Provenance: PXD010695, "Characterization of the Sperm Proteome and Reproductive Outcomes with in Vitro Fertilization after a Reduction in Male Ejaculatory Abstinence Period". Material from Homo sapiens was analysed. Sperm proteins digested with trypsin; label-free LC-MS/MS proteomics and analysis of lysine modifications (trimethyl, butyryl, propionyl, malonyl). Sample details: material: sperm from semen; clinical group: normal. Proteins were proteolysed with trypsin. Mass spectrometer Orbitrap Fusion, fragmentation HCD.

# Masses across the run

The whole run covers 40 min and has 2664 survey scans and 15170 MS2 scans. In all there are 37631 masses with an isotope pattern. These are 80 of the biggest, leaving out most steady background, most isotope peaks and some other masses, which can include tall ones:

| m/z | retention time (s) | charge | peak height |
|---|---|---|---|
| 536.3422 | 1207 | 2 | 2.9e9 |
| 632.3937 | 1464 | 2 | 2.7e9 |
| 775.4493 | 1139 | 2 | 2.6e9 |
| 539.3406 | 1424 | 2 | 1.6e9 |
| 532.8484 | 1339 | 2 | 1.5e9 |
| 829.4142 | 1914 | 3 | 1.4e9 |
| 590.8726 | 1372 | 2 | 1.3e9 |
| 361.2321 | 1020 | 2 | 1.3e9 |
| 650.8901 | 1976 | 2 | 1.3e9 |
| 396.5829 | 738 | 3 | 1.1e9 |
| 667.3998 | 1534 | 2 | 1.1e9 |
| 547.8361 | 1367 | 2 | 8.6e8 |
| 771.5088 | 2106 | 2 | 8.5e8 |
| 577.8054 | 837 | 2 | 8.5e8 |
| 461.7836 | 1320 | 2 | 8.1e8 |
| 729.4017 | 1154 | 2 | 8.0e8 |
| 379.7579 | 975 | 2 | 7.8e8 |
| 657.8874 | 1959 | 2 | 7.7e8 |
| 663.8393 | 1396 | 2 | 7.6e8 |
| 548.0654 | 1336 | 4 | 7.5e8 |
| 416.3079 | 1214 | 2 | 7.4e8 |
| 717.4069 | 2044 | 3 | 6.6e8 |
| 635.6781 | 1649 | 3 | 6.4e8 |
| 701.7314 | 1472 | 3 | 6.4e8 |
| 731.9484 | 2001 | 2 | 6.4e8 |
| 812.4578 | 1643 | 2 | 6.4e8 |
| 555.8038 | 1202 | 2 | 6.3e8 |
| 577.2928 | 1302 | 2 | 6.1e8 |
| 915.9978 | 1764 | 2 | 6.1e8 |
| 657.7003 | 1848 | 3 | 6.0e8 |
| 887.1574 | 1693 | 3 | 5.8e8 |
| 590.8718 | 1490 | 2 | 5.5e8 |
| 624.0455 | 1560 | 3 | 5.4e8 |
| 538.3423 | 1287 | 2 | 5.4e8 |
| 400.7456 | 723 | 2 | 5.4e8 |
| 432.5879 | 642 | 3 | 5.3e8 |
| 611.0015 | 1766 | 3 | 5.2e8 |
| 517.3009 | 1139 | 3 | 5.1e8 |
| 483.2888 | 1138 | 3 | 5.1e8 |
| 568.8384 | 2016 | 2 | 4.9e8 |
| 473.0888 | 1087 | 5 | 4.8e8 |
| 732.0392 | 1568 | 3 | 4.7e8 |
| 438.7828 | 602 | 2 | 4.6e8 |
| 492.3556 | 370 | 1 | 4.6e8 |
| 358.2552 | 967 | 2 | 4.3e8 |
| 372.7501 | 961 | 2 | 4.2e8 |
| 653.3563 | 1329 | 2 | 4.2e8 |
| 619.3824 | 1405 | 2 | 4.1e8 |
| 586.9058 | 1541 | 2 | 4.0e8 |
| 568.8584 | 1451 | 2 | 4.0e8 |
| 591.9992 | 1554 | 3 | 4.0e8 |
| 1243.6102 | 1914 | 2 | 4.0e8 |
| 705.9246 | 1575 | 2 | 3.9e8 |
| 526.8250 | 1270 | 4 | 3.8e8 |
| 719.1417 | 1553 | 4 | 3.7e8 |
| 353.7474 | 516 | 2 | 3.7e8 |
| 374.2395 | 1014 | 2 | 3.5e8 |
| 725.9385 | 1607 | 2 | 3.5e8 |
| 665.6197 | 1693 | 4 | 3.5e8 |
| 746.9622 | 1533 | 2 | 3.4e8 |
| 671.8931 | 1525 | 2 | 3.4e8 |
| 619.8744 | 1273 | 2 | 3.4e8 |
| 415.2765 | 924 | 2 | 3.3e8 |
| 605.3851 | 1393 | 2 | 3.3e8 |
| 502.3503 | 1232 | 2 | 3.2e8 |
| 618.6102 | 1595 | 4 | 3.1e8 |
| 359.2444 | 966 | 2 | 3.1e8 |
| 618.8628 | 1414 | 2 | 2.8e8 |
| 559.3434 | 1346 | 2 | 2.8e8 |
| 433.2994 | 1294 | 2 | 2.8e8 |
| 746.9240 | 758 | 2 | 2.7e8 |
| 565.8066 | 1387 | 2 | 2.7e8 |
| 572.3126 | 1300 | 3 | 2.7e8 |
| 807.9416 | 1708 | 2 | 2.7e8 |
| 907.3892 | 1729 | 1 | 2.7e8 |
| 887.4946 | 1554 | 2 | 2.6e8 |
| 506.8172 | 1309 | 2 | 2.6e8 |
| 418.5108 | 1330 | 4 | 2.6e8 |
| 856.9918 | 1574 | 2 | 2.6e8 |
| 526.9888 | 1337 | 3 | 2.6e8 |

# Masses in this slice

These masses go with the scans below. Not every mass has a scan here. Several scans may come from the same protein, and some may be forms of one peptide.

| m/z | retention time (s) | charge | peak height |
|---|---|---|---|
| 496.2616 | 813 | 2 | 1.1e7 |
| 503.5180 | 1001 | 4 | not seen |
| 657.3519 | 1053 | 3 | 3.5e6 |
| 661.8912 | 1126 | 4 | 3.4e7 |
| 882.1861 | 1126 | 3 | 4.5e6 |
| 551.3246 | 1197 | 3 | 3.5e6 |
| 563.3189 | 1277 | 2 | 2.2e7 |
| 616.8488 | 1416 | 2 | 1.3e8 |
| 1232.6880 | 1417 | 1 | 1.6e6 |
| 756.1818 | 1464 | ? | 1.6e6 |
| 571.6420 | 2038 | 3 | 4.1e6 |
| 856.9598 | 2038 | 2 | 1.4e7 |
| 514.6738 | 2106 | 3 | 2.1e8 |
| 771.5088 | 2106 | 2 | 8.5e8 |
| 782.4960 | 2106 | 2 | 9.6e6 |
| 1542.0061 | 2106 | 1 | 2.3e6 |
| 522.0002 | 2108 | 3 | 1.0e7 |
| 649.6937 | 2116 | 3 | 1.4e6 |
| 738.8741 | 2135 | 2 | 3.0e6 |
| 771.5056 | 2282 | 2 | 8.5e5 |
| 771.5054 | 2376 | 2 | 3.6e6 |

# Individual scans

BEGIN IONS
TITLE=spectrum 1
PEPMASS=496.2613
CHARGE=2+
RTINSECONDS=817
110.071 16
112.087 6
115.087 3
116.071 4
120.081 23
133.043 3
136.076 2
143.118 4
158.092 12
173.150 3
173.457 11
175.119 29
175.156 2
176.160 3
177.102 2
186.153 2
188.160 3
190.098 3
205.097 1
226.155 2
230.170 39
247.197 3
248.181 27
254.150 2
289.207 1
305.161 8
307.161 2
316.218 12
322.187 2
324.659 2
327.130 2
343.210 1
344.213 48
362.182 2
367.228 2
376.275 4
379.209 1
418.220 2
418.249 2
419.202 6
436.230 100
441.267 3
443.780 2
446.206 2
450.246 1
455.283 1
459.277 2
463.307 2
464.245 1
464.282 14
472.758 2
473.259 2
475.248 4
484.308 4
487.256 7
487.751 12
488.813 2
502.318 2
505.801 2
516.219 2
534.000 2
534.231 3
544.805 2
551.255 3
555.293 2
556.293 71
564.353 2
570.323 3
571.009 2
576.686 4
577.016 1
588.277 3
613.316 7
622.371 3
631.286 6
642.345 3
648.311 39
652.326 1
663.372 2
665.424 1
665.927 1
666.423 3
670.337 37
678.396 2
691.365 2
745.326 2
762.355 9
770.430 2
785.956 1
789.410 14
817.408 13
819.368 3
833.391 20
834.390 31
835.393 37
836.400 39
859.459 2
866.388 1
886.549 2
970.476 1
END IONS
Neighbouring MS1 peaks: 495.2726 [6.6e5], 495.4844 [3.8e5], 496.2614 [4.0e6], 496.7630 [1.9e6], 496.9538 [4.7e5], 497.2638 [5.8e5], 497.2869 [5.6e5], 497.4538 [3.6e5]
Annotation: 112.087 imm. R-NH3 | 120.081 imm. F | 158.092 y1-NH3 | 175.119 y1 | 177.102 int GF-CO | 205.097 int GF | 230.170 tag ion | 305.161 y2-NH3 | 316.218 a1 | 322.187 y2 | 324.659 y6 2+ | 327.130 int PN(deam)GG | 344.213 b1 | 362.182 y3-NH3 | 379.209 y3 | 418.220 y4-H2O | 419.202 y4-NH3 | 436.230 y4 | 441.267 b2 | 487.256 p-H2O 2+ | 487.751 p-NH3 2+ | 534.231 y5-NH3 | 551.255 y5 | 556.293 b3 | 613.316 b4 | 631.286 y6-NH3 | 642.345 a5 | 648.311 y6 | 652.326 b5-H2O | 670.337 b5 | 789.410 a6 | 817.408 b6
Likeliest peptide: (tmt)-NPN(deam)GGFR
Confidence: high

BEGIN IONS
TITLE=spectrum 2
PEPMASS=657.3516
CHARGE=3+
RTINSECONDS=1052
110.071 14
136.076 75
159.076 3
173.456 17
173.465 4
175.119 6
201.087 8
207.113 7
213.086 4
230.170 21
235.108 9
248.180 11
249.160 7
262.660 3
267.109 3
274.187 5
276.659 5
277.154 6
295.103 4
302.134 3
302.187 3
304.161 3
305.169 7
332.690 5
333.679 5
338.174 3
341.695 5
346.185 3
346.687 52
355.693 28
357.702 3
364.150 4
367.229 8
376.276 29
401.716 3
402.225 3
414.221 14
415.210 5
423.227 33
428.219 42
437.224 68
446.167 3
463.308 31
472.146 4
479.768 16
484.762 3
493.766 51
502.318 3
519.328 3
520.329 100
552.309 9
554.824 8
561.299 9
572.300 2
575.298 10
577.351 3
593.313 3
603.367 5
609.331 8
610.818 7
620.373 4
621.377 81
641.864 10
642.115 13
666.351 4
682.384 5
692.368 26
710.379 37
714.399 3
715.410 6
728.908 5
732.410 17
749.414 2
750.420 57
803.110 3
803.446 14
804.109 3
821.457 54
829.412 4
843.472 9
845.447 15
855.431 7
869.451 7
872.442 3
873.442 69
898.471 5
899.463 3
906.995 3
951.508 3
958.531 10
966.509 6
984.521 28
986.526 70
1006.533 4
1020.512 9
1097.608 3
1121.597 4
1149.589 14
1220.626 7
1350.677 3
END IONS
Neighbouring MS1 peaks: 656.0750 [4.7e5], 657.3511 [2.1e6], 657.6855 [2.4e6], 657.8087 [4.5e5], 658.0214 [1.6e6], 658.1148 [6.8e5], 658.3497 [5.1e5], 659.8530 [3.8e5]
Annotation: 110.071 imm. H | 136.076 imm. Y | 159.076 int GT | 201.087 int AE | 207.113 int YA-CO | 230.170 tag ion | 235.108 int YA | 249.160 int YL-CO | 276.659 b3 2+ | 277.154 int YL | 302.134 int AET | 302.187 y4-H2O 2+ | 305.169 b4 2+ | 346.687 b5-H2O 2+ | 355.693 b5 2+ | 364.150 int YAE | 367.229 b1 | 376.276 y1 | 402.225 y6-H2O 2+ | 428.219 b6-H2O 2+ | 437.224 b6 2+ | 463.308 y2 | 484.762 b7-H2O 2+ | 493.766 b7 2+ | 502.318 y3-H2O | 520.329 y3 | 552.309 b3 | 575.298 b8 2+ | 603.367 y4-H2O | 609.331 b4 | 610.818 b9 2+ | 621.377 y4 | 682.384 a5 | 692.368 b5-H2O | 710.379 b5 | 732.410 y5-H2O | 750.420 y5 | 803.446 y6-H2O | 821.457 y6 | 845.447 a6 | 855.431 b6-H2O | 873.442 b6 | 958.531 a7 | 966.509 y7-H2O | 984.521 y7 | 986.526 b7 | 1097.608 y8 | 1121.597 a8 | 1149.589 b8 | 1220.626 b9
Likeliest peptide: (tmt)-HGQGTYLYAETGSK(tmt)
Confidence: high

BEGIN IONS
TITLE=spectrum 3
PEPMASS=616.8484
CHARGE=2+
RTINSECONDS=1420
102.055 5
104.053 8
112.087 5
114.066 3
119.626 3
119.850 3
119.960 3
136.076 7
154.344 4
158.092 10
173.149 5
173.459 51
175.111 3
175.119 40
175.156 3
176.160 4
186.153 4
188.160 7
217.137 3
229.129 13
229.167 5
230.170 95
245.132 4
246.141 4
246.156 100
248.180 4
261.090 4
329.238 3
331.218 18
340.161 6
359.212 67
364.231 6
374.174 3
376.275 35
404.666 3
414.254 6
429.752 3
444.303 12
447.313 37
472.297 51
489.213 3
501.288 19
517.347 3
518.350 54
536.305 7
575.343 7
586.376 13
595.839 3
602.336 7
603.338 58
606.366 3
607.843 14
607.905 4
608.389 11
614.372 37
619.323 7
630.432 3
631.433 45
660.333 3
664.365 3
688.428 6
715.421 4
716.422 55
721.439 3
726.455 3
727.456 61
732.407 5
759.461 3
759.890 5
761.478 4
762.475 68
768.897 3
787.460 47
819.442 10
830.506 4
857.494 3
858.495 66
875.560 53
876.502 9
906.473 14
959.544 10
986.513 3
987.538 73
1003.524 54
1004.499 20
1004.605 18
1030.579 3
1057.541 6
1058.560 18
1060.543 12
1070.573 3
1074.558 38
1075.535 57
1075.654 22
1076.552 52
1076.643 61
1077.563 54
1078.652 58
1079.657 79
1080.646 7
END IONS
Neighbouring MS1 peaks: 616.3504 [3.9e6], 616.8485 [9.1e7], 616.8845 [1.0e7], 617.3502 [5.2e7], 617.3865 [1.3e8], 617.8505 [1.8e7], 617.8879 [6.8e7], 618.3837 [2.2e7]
Annotation: 102.055 imm. E | 104.053 imm. M | 112.087 imm. R-NH3 | 158.092 y1-NH3 | 175.119 y1 | 229.129 y2-NH3 | 230.170 tag ion | 246.156 y2 | 374.174 int LME | 414.254 b2 | 489.213 y4-NH3 | 501.288 b3 | 586.376 a4 | 607.843 p-H2O 2+ | 614.372 b4 | 619.323 y5 | 727.456 b5 | 732.407 y6 | 819.442 y7 | 830.506 a6 | 858.495 b6 | 906.473 y8 | 959.544 a7 | 987.538 b7
Likeliest peptide: (tmt)-PSSILMEAR
Confidence: high

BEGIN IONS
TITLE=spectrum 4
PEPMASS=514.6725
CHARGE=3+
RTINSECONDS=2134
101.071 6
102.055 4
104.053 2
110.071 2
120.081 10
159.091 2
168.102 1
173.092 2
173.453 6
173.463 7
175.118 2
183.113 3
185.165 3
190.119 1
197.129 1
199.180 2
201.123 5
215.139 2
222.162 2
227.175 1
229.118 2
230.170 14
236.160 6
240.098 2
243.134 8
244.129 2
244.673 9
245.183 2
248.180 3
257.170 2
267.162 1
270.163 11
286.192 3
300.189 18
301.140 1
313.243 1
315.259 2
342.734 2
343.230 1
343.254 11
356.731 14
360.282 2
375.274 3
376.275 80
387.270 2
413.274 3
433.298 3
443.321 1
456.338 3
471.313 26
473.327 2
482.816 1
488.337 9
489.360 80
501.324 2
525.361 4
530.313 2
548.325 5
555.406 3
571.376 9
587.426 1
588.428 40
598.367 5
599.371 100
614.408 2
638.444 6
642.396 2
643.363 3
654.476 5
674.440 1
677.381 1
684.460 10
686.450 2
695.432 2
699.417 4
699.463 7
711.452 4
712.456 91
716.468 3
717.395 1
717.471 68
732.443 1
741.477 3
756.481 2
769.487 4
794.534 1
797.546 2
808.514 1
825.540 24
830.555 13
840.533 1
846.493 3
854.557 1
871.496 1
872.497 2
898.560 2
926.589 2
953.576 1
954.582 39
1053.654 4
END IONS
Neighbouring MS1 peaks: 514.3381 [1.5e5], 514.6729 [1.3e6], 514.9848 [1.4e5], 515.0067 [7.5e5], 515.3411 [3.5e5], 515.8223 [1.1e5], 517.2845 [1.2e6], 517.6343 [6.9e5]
Annotation: 101.071 imm. Q | 102.055 imm. E | 199.180 int LI-CO | 201.123 int EV-CO | 215.139 int IE-CO | 227.175 int LI | 229.118 int EV | 230.170 tag ion | 243.134 int IE | 245.183 y2 2+ | 315.259 a1 | 343.254 b1 | 376.275 y1 | 443.321 a2 | 471.313 b2 | 489.360 y2 | 571.376 a3 | 588.428 y3 | 599.371 b3 | 684.460 a4 | 695.432 b4-NH3 | 699.463 y4-H2O | 712.456 b4 | 717.471 y4 | 797.546 a5 | 808.514 b5-NH3 | 825.540 b5 | 830.555 y5 | 926.589 a6 | 954.582 b6 | 1053.654 b7
Likeliest peptide: (tmt)-LQQLIEVLK(tmt)
Confidence: high

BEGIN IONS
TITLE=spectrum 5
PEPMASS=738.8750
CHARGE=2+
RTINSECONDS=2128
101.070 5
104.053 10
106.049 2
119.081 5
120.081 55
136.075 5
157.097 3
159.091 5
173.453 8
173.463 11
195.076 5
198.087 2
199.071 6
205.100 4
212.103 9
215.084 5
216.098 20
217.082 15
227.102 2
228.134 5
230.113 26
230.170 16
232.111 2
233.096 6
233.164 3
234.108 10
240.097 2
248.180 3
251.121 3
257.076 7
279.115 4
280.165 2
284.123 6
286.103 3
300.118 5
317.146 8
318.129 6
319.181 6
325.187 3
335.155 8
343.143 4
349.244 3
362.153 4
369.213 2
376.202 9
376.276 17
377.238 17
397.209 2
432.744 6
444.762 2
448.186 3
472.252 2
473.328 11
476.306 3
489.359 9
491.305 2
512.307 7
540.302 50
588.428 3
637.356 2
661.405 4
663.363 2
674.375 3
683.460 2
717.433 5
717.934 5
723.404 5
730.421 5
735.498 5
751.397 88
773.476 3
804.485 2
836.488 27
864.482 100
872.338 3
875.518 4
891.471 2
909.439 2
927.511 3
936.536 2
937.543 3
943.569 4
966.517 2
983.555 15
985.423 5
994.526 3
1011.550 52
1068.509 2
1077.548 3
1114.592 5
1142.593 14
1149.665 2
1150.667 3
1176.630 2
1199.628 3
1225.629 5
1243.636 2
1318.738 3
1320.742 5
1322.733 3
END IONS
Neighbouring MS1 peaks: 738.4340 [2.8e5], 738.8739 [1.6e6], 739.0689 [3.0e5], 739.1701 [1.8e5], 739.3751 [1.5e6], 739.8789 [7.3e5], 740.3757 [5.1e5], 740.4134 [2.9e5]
Annotation: 101.070 imm. Q | 104.053 imm. M | 106.049 y1 | 120.081 imm. F | 136.075 imm. Y | 205.100 int MT-CO | 212.103 int PN | 215.084 int MT-H2O | 216.098 y2-H2O | 217.082 y2-NH3 | 228.134 int NL | 230.113 int TQ | 230.170 tag ion | 233.096 int MT | 234.108 y2 | 251.121 int FM-CO | 279.115 int FM | 317.146 y3-H2O | 318.129 y3-NH3 | 325.187 int PNL | 335.155 y3 | 349.244 a1 | 377.238 b1 | 448.186 y4-H2O | 472.252 int PNLF | 512.307 a2 | 540.302 b2 | 637.356 b3 | 723.404 a4 | 751.397 b4 | 836.488 a5 | 864.482 b5 | 983.555 a6 | 994.526 b6-NH3 | 1011.550 b6 | 1114.592 a7 | 1142.593 b7 | 1225.629 b8-H2O | 1243.636 b8
Likeliest peptide: (tmt)-FYPNLFMTQS
Confidence: high

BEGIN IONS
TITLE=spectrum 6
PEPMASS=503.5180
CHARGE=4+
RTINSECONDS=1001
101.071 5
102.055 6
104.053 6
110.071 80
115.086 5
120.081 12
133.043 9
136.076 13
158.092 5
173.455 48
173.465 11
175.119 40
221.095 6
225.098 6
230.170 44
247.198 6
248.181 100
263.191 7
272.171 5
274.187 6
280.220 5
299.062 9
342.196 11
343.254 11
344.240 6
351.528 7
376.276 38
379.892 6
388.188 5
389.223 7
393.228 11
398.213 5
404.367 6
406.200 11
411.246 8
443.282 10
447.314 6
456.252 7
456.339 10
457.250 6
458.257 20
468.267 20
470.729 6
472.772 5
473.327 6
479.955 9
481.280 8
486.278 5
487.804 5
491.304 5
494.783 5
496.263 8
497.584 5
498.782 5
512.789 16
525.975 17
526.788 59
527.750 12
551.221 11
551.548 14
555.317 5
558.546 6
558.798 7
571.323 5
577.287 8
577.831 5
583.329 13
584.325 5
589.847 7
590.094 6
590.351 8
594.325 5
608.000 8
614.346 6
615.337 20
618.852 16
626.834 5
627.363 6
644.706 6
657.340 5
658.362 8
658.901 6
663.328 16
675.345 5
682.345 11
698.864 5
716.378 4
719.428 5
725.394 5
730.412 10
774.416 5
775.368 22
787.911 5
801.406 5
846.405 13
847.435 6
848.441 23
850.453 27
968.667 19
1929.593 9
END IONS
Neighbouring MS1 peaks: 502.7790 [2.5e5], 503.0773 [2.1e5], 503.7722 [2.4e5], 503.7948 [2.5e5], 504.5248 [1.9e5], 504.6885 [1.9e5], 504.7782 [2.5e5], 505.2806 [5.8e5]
Annotation: 102.055 imm. E | 110.071 imm. H | 120.081 imm. F | 133.043 imm. C(cam) | 158.092 y1-NH3 | 175.119 y1 | 230.170 tag ion | 274.187 y2 | 351.528 b7 3+ | 388.188 y6 2+ | 389.223 b8 3+ | 411.246 y3 | 458.257 b6 2+ | 468.267 y4 | 473.327 a3 | 526.788 b7 2+ | 583.329 b8 2+ | 615.337 y5 | 618.852 b9 2+ | 698.864 b10 2+ | 775.368 y6 | 846.405 y7
Likeliest peptide: (tmt)-TGLREEHLAC(cam)FGHVR
Confidence: high

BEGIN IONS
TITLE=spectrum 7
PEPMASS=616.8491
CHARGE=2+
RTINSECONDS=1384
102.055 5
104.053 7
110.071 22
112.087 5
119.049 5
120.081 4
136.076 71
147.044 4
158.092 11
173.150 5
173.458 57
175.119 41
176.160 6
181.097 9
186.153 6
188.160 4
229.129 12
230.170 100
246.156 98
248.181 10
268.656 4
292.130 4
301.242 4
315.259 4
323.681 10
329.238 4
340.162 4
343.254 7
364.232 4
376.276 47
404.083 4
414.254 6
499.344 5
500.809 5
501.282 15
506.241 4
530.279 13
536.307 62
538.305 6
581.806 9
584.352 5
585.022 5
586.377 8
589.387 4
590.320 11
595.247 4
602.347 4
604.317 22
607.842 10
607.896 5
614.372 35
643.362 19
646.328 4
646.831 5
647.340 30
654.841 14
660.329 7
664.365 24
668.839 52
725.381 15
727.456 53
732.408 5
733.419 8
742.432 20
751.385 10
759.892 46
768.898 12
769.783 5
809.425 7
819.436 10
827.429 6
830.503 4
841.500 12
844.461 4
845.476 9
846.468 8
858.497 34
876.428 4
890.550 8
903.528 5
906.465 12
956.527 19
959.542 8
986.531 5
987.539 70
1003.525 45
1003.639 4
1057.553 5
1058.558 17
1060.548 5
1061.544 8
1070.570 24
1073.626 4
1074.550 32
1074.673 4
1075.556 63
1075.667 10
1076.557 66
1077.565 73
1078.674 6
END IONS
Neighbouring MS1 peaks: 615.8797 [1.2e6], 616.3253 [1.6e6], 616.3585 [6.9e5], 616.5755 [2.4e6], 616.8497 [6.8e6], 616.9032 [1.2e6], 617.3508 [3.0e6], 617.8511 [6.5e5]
Same precursor as scan 3. The peaks in common include scan 3's b5, b6, b7, y1, y2, y6, y7 and y8.
Annotation: 102.055 imm. E | 104.053 imm. M | 112.087 imm. R-NH3 | 158.092 y1-NH3 | 175.119 y1 | 229.129 y2-NH3 | 230.170 tag ion | 246.156 y2 | 414.254 b2 | 501.282 b3 | 506.241 y4 | 586.377 a4 | 607.842 p-H2O 2+ | 614.372 b4 | 727.456 b5 | 732.408 y6 | 819.436 y7 | 830.503 a6 | 858.497 b6 | 906.465 y8 | 959.542 a7 | 987.539 b7
Likeliest peptide: (tmt)-PSSILMEAR
Confidence: high

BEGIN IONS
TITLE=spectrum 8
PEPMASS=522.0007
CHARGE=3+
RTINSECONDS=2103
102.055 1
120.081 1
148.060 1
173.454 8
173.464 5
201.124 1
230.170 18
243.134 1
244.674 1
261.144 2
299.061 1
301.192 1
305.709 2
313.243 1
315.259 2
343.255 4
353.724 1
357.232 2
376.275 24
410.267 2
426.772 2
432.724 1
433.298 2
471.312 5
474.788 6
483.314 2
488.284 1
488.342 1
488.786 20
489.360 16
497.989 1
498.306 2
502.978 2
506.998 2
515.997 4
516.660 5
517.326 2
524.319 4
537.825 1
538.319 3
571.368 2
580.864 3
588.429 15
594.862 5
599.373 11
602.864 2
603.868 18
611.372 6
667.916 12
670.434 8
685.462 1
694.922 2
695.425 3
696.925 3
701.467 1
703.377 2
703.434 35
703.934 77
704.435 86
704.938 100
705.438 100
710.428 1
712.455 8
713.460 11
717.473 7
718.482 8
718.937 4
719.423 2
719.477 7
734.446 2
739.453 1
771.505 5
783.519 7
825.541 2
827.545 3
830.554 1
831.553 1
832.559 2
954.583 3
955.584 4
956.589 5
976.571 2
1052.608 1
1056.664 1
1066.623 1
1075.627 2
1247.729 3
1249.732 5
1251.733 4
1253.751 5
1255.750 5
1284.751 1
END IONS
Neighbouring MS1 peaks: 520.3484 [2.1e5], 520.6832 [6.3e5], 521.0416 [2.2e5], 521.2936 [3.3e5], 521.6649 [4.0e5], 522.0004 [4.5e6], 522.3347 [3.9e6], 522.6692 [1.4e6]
Annotation: 230.170 tag ion | 315.259 a1 | 343.255 b1 | 376.275 y1 | 426.772 y5 2+ | 471.312 b2 | 483.314 y6 2+ | 489.360 y2 | 515.997 p-H2O 3+ | 588.429 y3 | 599.373 b3 | 602.864 y8-NH3 2+ | 611.372 y8 2+ | 695.425 b4-NH3 | 712.455 b4 | 739.453 y4 | 825.541 b5 | 976.571 b6 | 1075.627 b7
Likeliest peptide: (tmt)-LQQLIEVLK(tmt) plus a sodium ion in place of a proton (+21.982 Da), site not determined
Confidence: low

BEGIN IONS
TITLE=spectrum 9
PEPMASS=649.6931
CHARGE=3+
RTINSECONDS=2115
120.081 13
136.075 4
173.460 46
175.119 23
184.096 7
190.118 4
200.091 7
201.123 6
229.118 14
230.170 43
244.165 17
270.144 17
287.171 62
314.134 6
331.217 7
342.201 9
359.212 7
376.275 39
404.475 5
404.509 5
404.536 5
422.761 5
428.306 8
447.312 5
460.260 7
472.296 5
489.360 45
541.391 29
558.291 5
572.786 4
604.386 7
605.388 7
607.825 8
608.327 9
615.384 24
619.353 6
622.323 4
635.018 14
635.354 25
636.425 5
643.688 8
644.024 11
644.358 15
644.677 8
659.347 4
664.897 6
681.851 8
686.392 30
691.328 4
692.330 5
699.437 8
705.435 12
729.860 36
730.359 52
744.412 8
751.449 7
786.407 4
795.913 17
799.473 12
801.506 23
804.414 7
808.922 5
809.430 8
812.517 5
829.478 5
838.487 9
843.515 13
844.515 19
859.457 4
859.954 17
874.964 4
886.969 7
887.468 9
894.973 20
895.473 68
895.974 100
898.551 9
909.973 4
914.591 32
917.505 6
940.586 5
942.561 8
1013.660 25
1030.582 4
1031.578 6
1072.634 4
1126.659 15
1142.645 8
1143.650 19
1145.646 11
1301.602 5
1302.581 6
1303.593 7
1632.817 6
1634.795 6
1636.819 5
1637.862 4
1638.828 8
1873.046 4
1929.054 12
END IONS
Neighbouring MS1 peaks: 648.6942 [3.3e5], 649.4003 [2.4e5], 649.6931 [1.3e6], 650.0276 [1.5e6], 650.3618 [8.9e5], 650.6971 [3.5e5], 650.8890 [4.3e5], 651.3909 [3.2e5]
Annotation: nothing assigned
Likeliest peptide: no reliable match

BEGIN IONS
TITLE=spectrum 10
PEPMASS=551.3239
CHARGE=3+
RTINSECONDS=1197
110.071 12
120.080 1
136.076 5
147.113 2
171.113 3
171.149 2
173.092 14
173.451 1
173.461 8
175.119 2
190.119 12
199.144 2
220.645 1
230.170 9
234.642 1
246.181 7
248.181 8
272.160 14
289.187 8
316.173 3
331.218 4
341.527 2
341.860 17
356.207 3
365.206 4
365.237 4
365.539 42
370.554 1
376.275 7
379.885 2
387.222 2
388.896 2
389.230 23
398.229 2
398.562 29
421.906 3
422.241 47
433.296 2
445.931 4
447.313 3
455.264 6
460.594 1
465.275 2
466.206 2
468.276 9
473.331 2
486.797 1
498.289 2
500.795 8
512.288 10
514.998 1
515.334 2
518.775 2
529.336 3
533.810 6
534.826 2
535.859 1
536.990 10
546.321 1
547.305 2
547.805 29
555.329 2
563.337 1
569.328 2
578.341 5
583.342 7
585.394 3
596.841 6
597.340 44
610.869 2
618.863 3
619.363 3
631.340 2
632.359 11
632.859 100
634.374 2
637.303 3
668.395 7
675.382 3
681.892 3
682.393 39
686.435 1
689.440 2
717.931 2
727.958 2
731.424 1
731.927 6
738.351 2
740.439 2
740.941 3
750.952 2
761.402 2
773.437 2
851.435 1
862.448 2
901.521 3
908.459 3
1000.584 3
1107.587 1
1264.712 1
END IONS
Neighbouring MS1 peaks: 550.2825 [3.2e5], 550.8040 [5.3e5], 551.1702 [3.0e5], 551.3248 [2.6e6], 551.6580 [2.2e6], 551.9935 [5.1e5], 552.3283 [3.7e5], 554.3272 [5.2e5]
Annotation: nothing assigned
Likeliest peptide: not identified

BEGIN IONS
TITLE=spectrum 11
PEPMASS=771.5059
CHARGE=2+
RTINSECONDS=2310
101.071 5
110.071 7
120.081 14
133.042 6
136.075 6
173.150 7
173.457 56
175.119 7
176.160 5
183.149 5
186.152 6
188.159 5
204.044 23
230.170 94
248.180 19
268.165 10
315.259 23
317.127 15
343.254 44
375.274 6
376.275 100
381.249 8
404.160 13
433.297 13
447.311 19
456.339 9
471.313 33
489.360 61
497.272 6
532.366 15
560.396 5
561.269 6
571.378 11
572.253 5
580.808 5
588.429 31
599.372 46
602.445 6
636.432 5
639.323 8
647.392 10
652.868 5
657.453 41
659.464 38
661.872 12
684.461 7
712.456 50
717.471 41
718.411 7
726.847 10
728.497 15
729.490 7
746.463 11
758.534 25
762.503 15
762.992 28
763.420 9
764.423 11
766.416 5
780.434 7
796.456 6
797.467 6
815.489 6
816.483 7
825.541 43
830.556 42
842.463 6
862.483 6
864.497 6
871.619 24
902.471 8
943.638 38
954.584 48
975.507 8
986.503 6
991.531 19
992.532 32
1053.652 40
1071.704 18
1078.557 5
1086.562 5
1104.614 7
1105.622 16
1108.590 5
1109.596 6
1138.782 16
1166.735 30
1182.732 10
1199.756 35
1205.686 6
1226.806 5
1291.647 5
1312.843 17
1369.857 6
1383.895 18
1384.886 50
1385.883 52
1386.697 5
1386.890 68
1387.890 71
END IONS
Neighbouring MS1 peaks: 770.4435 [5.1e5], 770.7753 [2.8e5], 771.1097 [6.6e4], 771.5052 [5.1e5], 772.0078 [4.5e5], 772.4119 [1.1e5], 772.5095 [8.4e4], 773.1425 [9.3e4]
The same neutral mass as scan 4, in a different charge state, but 3 min later. Shared peaks include that scan's b5, b6, b7, y1, y2, y3, y4 and y5.
Annotation: 101.071 imm. Q | 230.170 tag ion | 315.259 a1 | 343.254 b1 | 376.275 y1 | 471.313 b2 | 489.360 y2 | 571.378 a3 | 588.429 y3 | 599.372 b3 | 684.461 a4 | 712.456 b4 | 717.471 y4 | 762.503 p-H2O 2+ | 762.992 p-NH3 2+ | 825.541 b5 | 830.556 y5 | 943.638 y6 | 954.584 b6 | 1053.652 b7 | 1071.704 y7 | 1166.735 b8 | 1182.732 y8-NH3 | 1199.756 y8
Likeliest peptide: (tmt)-LQQLIEVLK(tmt)
Confidence: high

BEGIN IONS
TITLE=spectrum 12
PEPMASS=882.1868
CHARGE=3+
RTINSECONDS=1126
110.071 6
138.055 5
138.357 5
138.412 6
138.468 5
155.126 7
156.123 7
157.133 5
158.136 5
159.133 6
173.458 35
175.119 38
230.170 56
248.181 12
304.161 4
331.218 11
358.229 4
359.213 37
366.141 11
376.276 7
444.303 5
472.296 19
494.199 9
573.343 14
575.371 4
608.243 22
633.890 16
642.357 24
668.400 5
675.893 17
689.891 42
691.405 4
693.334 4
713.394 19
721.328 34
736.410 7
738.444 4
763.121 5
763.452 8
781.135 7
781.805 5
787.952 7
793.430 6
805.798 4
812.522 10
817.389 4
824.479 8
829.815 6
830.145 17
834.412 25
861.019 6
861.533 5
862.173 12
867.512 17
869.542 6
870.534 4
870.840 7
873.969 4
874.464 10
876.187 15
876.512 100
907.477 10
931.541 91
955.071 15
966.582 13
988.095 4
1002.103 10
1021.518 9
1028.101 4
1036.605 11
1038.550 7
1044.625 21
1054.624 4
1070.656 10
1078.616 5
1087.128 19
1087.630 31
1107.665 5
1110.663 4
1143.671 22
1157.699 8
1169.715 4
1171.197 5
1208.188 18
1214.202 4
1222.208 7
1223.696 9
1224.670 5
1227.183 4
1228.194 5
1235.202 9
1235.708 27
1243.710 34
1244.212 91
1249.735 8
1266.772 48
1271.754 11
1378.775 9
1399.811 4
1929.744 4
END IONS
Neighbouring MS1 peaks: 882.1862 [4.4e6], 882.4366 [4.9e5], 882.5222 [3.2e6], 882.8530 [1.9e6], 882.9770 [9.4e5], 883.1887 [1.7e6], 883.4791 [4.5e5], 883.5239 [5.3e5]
Annotation: 175.119 y1 | 230.170 tag ion | 304.161 y2 | 331.218 a1 | 359.213 b1 | 444.303 a2 | 472.296 b2 | 573.343 b3 | 633.890 y9 2+ | 642.357 y5 | 689.891 b8 2+ | 691.405 y14 3+ | 713.394 y6 | 736.410 b4 | 787.952 b10 2+ | 793.430 b5 | 812.522 y10 2+ | 861.019 y11-NH3 2+ | 869.542 y11 2+ | 876.187 p-H2O 3+ | 876.512 p-NH3 3+ | 907.477 b6 | 955.071 y13 2+ | 966.582 b11 2+ | 1002.103 b12 2+ | 1021.518 b7 | 1028.101 y14-NH3 2+ | 1036.605 y14 2+ | 1070.656 y7 | 1078.616 y15-NH3 2+ | 1087.128 y15 2+ | 1087.630 y15 2+ isotope | 1143.671 y16 2+ | 1169.715 y8 | 1171.197 b15 2+ | 1235.708 b16 2+ | 1266.772 y9 | 1378.775 b8
Likeliest peptide: (tmt)-EITYGNNK(tmt)PVK(tmt)APLQER
Confidence: high

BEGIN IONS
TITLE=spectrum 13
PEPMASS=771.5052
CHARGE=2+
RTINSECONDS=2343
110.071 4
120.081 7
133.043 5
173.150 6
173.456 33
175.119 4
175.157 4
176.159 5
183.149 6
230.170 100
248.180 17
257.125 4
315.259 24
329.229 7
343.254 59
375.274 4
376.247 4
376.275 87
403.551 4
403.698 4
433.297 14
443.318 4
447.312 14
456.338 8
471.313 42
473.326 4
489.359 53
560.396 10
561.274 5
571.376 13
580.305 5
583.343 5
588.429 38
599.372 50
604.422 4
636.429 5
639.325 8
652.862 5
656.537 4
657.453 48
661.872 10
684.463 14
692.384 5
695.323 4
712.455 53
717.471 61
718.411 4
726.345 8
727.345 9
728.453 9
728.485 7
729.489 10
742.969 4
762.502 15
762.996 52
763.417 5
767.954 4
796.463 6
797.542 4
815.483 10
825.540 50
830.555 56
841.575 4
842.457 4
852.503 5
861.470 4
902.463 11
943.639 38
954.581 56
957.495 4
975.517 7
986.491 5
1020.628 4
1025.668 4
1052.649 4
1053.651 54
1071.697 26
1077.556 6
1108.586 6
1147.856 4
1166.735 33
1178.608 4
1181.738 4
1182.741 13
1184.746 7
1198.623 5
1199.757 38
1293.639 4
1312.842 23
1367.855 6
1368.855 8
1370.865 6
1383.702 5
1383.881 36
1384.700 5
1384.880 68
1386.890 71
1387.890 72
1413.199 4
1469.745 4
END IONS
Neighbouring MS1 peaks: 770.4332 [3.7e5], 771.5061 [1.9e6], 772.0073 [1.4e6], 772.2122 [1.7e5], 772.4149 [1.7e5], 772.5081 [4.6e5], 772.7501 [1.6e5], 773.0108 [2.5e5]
Same neutral mass as scan 4, at another charge, but 3 min later. Shared peaks include that scan's b5, b6, b7, y1, y2, y3, y4 and y5.
Annotation: 230.170 tag ion | 257.125 int QQ | 315.259 a1 | 343.254 b1 | 376.275 y1 | 443.318 a2 | 471.313 b2 | 489.359 y2 | 571.376 a3 | 588.429 y3 | 599.372 b3 | 684.463 a4 | 712.455 b4 | 717.471 y4 | 762.502 p-H2O 2+ | 762.996 p-NH3 2+ | 797.542 a5 | 825.540 b5 | 830.555 y5 | 943.639 y6 | 954.581 b6 | 1053.651 b7 | 1071.697 y7 | 1166.735 b8 | 1181.738 y8-H2O | 1199.757 y8
Likeliest peptide: (tmt)-LQQLIEVLK(tmt)
Confidence: high

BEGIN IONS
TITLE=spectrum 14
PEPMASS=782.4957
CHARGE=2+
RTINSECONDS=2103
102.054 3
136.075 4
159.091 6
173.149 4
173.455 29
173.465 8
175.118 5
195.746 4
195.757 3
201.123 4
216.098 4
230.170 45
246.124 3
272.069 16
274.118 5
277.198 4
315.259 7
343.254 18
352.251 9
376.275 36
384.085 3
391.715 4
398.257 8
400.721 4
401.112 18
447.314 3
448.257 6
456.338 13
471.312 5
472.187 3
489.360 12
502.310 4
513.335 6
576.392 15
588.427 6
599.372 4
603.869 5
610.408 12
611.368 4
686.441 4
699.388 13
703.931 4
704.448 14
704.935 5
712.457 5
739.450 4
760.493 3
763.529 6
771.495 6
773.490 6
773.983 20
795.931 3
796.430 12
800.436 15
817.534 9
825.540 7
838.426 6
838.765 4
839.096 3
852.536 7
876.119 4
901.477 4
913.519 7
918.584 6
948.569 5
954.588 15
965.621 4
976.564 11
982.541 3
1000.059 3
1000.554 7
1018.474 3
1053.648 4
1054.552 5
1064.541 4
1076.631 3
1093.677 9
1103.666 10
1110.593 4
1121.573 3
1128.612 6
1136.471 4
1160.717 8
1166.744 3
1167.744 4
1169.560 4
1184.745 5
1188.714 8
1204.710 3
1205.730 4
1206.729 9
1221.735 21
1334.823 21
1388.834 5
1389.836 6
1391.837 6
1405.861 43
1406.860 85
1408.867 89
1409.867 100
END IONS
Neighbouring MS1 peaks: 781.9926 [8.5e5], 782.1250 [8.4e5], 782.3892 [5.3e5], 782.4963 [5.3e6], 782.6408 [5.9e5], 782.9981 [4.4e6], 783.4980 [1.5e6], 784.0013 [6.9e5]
Compared with scan 11, the neutral mass is about 21.98 Da heavier. Recurring here: scan 11's b1, b2, b3, b4, b5, y1, y2 and y3. Moved by the same mass: scan 11's b6 to 976.564, b8 to 1188.714, y4 to 739.450, y5 to 852.536, y6 to 965.621.
Annotation: 230.170 tag ion | 315.259 a1 | 343.254 b1 | 376.275 y1 | 471.312 b2 | 489.360 y2 | 588.427 y3 | 599.372 b3 | 611.368 y8 2+ | 712.457 b4 | 739.450 y4 | 773.490 p-H2O 2+ | 773.983 p-NH3 2+ | 825.540 b5 | 852.536 y5 | 948.569 a6 | 965.621 y6 | 976.564 b6 | 1093.677 y7 | 1160.717 a8 | 1188.714 b8 | 1204.710 y8-NH3 | 1221.735 y8
Likeliest peptide: (tmt)-LQQLIEVLK(tmt) plus a sodium ion in place of a proton (+21.982 Da), site not determined
Confidence: fairly high

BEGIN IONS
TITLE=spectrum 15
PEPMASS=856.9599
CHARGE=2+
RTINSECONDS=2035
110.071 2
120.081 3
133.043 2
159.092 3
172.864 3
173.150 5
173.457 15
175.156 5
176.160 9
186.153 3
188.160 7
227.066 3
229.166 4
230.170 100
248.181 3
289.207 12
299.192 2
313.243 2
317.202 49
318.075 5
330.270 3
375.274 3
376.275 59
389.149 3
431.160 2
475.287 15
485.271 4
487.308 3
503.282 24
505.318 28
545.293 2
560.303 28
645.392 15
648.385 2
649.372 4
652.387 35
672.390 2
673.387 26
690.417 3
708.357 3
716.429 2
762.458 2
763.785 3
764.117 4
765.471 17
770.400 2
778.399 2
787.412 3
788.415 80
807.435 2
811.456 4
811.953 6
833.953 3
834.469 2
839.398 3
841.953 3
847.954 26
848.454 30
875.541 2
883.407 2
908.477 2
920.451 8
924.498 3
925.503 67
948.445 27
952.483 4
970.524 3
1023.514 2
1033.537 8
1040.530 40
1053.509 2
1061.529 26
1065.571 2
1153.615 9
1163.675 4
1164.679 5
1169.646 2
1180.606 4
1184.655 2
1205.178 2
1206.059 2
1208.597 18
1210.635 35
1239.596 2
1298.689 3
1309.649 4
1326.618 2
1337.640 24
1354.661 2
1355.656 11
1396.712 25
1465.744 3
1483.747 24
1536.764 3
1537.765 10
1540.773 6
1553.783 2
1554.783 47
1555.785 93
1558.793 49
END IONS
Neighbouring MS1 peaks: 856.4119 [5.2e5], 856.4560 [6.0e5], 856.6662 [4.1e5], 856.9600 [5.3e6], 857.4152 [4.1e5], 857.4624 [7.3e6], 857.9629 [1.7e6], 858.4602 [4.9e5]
Annotation: 120.081 imm. F | 133.043 imm. C(cam) | 159.092 imm. W | 230.170 tag ion | 289.207 a1 | 317.202 b1 | 376.275 y1 | 389.149 int IDC(cam) | 475.287 a2 | 485.271 b2-H2O | 487.308 y2-H2O | 503.282 b2 | 505.318 y2 | 560.303 b3 | 645.392 a4 | 652.387 y3 | 673.387 b4 | 765.471 y4 | 770.400 b5-H2O | 788.415 b5 | 847.954 p-H2O 2+ | 848.454 p-H2O 2+ isotope | 908.477 y5-NH3 | 920.451 a6 | 925.503 y5 | 948.445 b6 | 1033.537 a7 | 1040.530 y6 | 1061.529 b7 | 1153.615 y7 | 1180.606 a8 | 1208.597 b8 | 1210.635 y8 | 1309.649 a9 | 1337.640 b9 | 1396.712 y9
Likeliest peptide: (tmt)-SWGIDC(cam)LFEK(tmt)
Confidence: high

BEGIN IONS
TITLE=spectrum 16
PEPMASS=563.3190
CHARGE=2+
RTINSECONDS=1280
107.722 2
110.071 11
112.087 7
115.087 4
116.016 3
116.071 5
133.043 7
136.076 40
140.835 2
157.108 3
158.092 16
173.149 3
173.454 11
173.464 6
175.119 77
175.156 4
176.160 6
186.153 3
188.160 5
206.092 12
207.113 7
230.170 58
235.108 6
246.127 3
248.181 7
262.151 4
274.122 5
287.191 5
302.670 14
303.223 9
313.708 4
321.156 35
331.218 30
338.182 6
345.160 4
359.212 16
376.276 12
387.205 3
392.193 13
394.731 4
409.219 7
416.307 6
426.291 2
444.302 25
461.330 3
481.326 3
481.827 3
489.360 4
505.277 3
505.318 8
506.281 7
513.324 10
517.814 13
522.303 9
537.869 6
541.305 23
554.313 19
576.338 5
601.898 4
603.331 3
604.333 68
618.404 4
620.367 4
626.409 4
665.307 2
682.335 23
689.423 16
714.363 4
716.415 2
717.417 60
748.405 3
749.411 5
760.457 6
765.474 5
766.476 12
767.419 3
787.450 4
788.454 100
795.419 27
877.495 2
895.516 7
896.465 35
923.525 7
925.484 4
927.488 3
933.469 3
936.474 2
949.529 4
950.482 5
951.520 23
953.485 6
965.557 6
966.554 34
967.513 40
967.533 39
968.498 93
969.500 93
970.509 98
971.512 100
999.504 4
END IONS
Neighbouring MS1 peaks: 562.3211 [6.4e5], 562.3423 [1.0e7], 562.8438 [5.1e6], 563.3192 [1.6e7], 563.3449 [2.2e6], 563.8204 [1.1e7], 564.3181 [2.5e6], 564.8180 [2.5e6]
Annotation: 112.087 imm. R-NH3 | 133.043 imm. C(cam) | 136.076 imm. Y | 157.108 y1-H2O | 158.092 y1-NH3 | 175.119 y1 | 230.170 tag ion | 303.223 a1 | 321.156 y2-NH3 | 331.218 b1 | 338.182 y2 | 345.160 int C(cam)IA | 387.205 int IC(cam)I | 392.193 y3-NH3 | 409.219 y3 | 416.307 a2 | 426.291 b2-H2O | 444.302 b2 | 505.277 y4-NH3 | 522.303 y4 | 554.313 p-H2O 2+ | 576.338 a3 | 604.333 b3 | 665.307 y5-NH3 | 682.335 y5 | 689.423 a4 | 717.417 b4 | 760.457 a5 | 788.454 b5 | 795.419 y6 | 923.525 a6 | 951.520 b6
Likeliest peptide: (tmt)-TIC(cam)IAYR
Confidence: medium
Lower-ranked matches: (tmt)-TLC(cam)LAYR [very low]
I/L variants: identical fragment masses.

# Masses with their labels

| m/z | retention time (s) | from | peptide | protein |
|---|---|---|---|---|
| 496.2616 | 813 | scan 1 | (tmt)-NPN(deam)GGFR | ATP2B4 |
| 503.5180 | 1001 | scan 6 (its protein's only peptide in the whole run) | (tmt)-TGLREEHLAC(cam)FGHVR | CCDC97 (rests on one peptide) |
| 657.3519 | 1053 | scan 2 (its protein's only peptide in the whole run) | (tmt)-HGQGTYLYAETGSK(tmt) | RSPH1 (rests on one peptide) |
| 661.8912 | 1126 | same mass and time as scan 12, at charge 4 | (tmt)-EITYGNNK(tmt)PVK(tmt)APLQER | ACR |
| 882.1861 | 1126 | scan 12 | (tmt)-EITYGNNK(tmt)PVK(tmt)APLQER | ACR |
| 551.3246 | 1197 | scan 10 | not assigned | - |
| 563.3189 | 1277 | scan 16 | (tmt)-TIC(cam)IAYR (I or L uncertain) | ATP2B4 (or a close relative) |
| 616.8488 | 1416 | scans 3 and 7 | (tmt)-PSSILMEAR | ACR |
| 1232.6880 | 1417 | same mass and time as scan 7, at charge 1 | (tmt)-PSSILMEAR | ACR |
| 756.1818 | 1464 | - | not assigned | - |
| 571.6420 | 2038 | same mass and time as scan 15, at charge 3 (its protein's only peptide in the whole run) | (tmt)-SWGIDC(cam)LFEK(tmt) | TPMT (rests on one peptide) |
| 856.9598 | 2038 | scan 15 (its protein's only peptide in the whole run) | (tmt)-SWGIDC(cam)LFEK(tmt) | TPMT (rests on one peptide) |
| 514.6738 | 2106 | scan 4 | (tmt)-LQQLIEVLK(tmt) | ACR |
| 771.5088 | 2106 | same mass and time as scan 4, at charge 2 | (tmt)-LQQLIEVLK(tmt) | ACR |
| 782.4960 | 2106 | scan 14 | (tmt)-LQQLIEVLK(tmt) with a sodium ion in place of a proton (+21.982 Da) (unlocalised) | ACR |
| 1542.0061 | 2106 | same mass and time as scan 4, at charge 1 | (tmt)-LQQLIEVLK(tmt) | ACR |
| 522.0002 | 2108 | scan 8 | (tmt)-LQQLIEVLK(tmt) plus a sodium ion in place of a proton (+21.982 Da), site not determined (only a guess) | ACR, if the peptide is right |
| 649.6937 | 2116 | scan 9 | not assigned | - |
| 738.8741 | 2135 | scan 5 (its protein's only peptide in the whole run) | (tmt)-FYPNLFMTQS | VPS36 (rests on one peptide) |
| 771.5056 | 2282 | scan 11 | (tmt)-LQQLIEVLK(tmt) | ACR |
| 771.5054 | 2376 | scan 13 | (tmt)-LQQLIEVLK(tmt) | ACR |

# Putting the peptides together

- Scans 1 and 16: 2 peptides of Plasma membrane calcium-transporting ATPase 4 (ATP2B4, P23634). These scans cover residues 581-587 and 637-643 of its 1241 residues. 1 of the peptides could also come from a close relative.
- Scans 3, 4, 7, 11, 12, 13 and 14: 3 peptides of Acrosin (ACR, P10323). These scans cover residues 107-123, 192-200 and 388-396 of its 421 residues. Scan 8 may belong here too.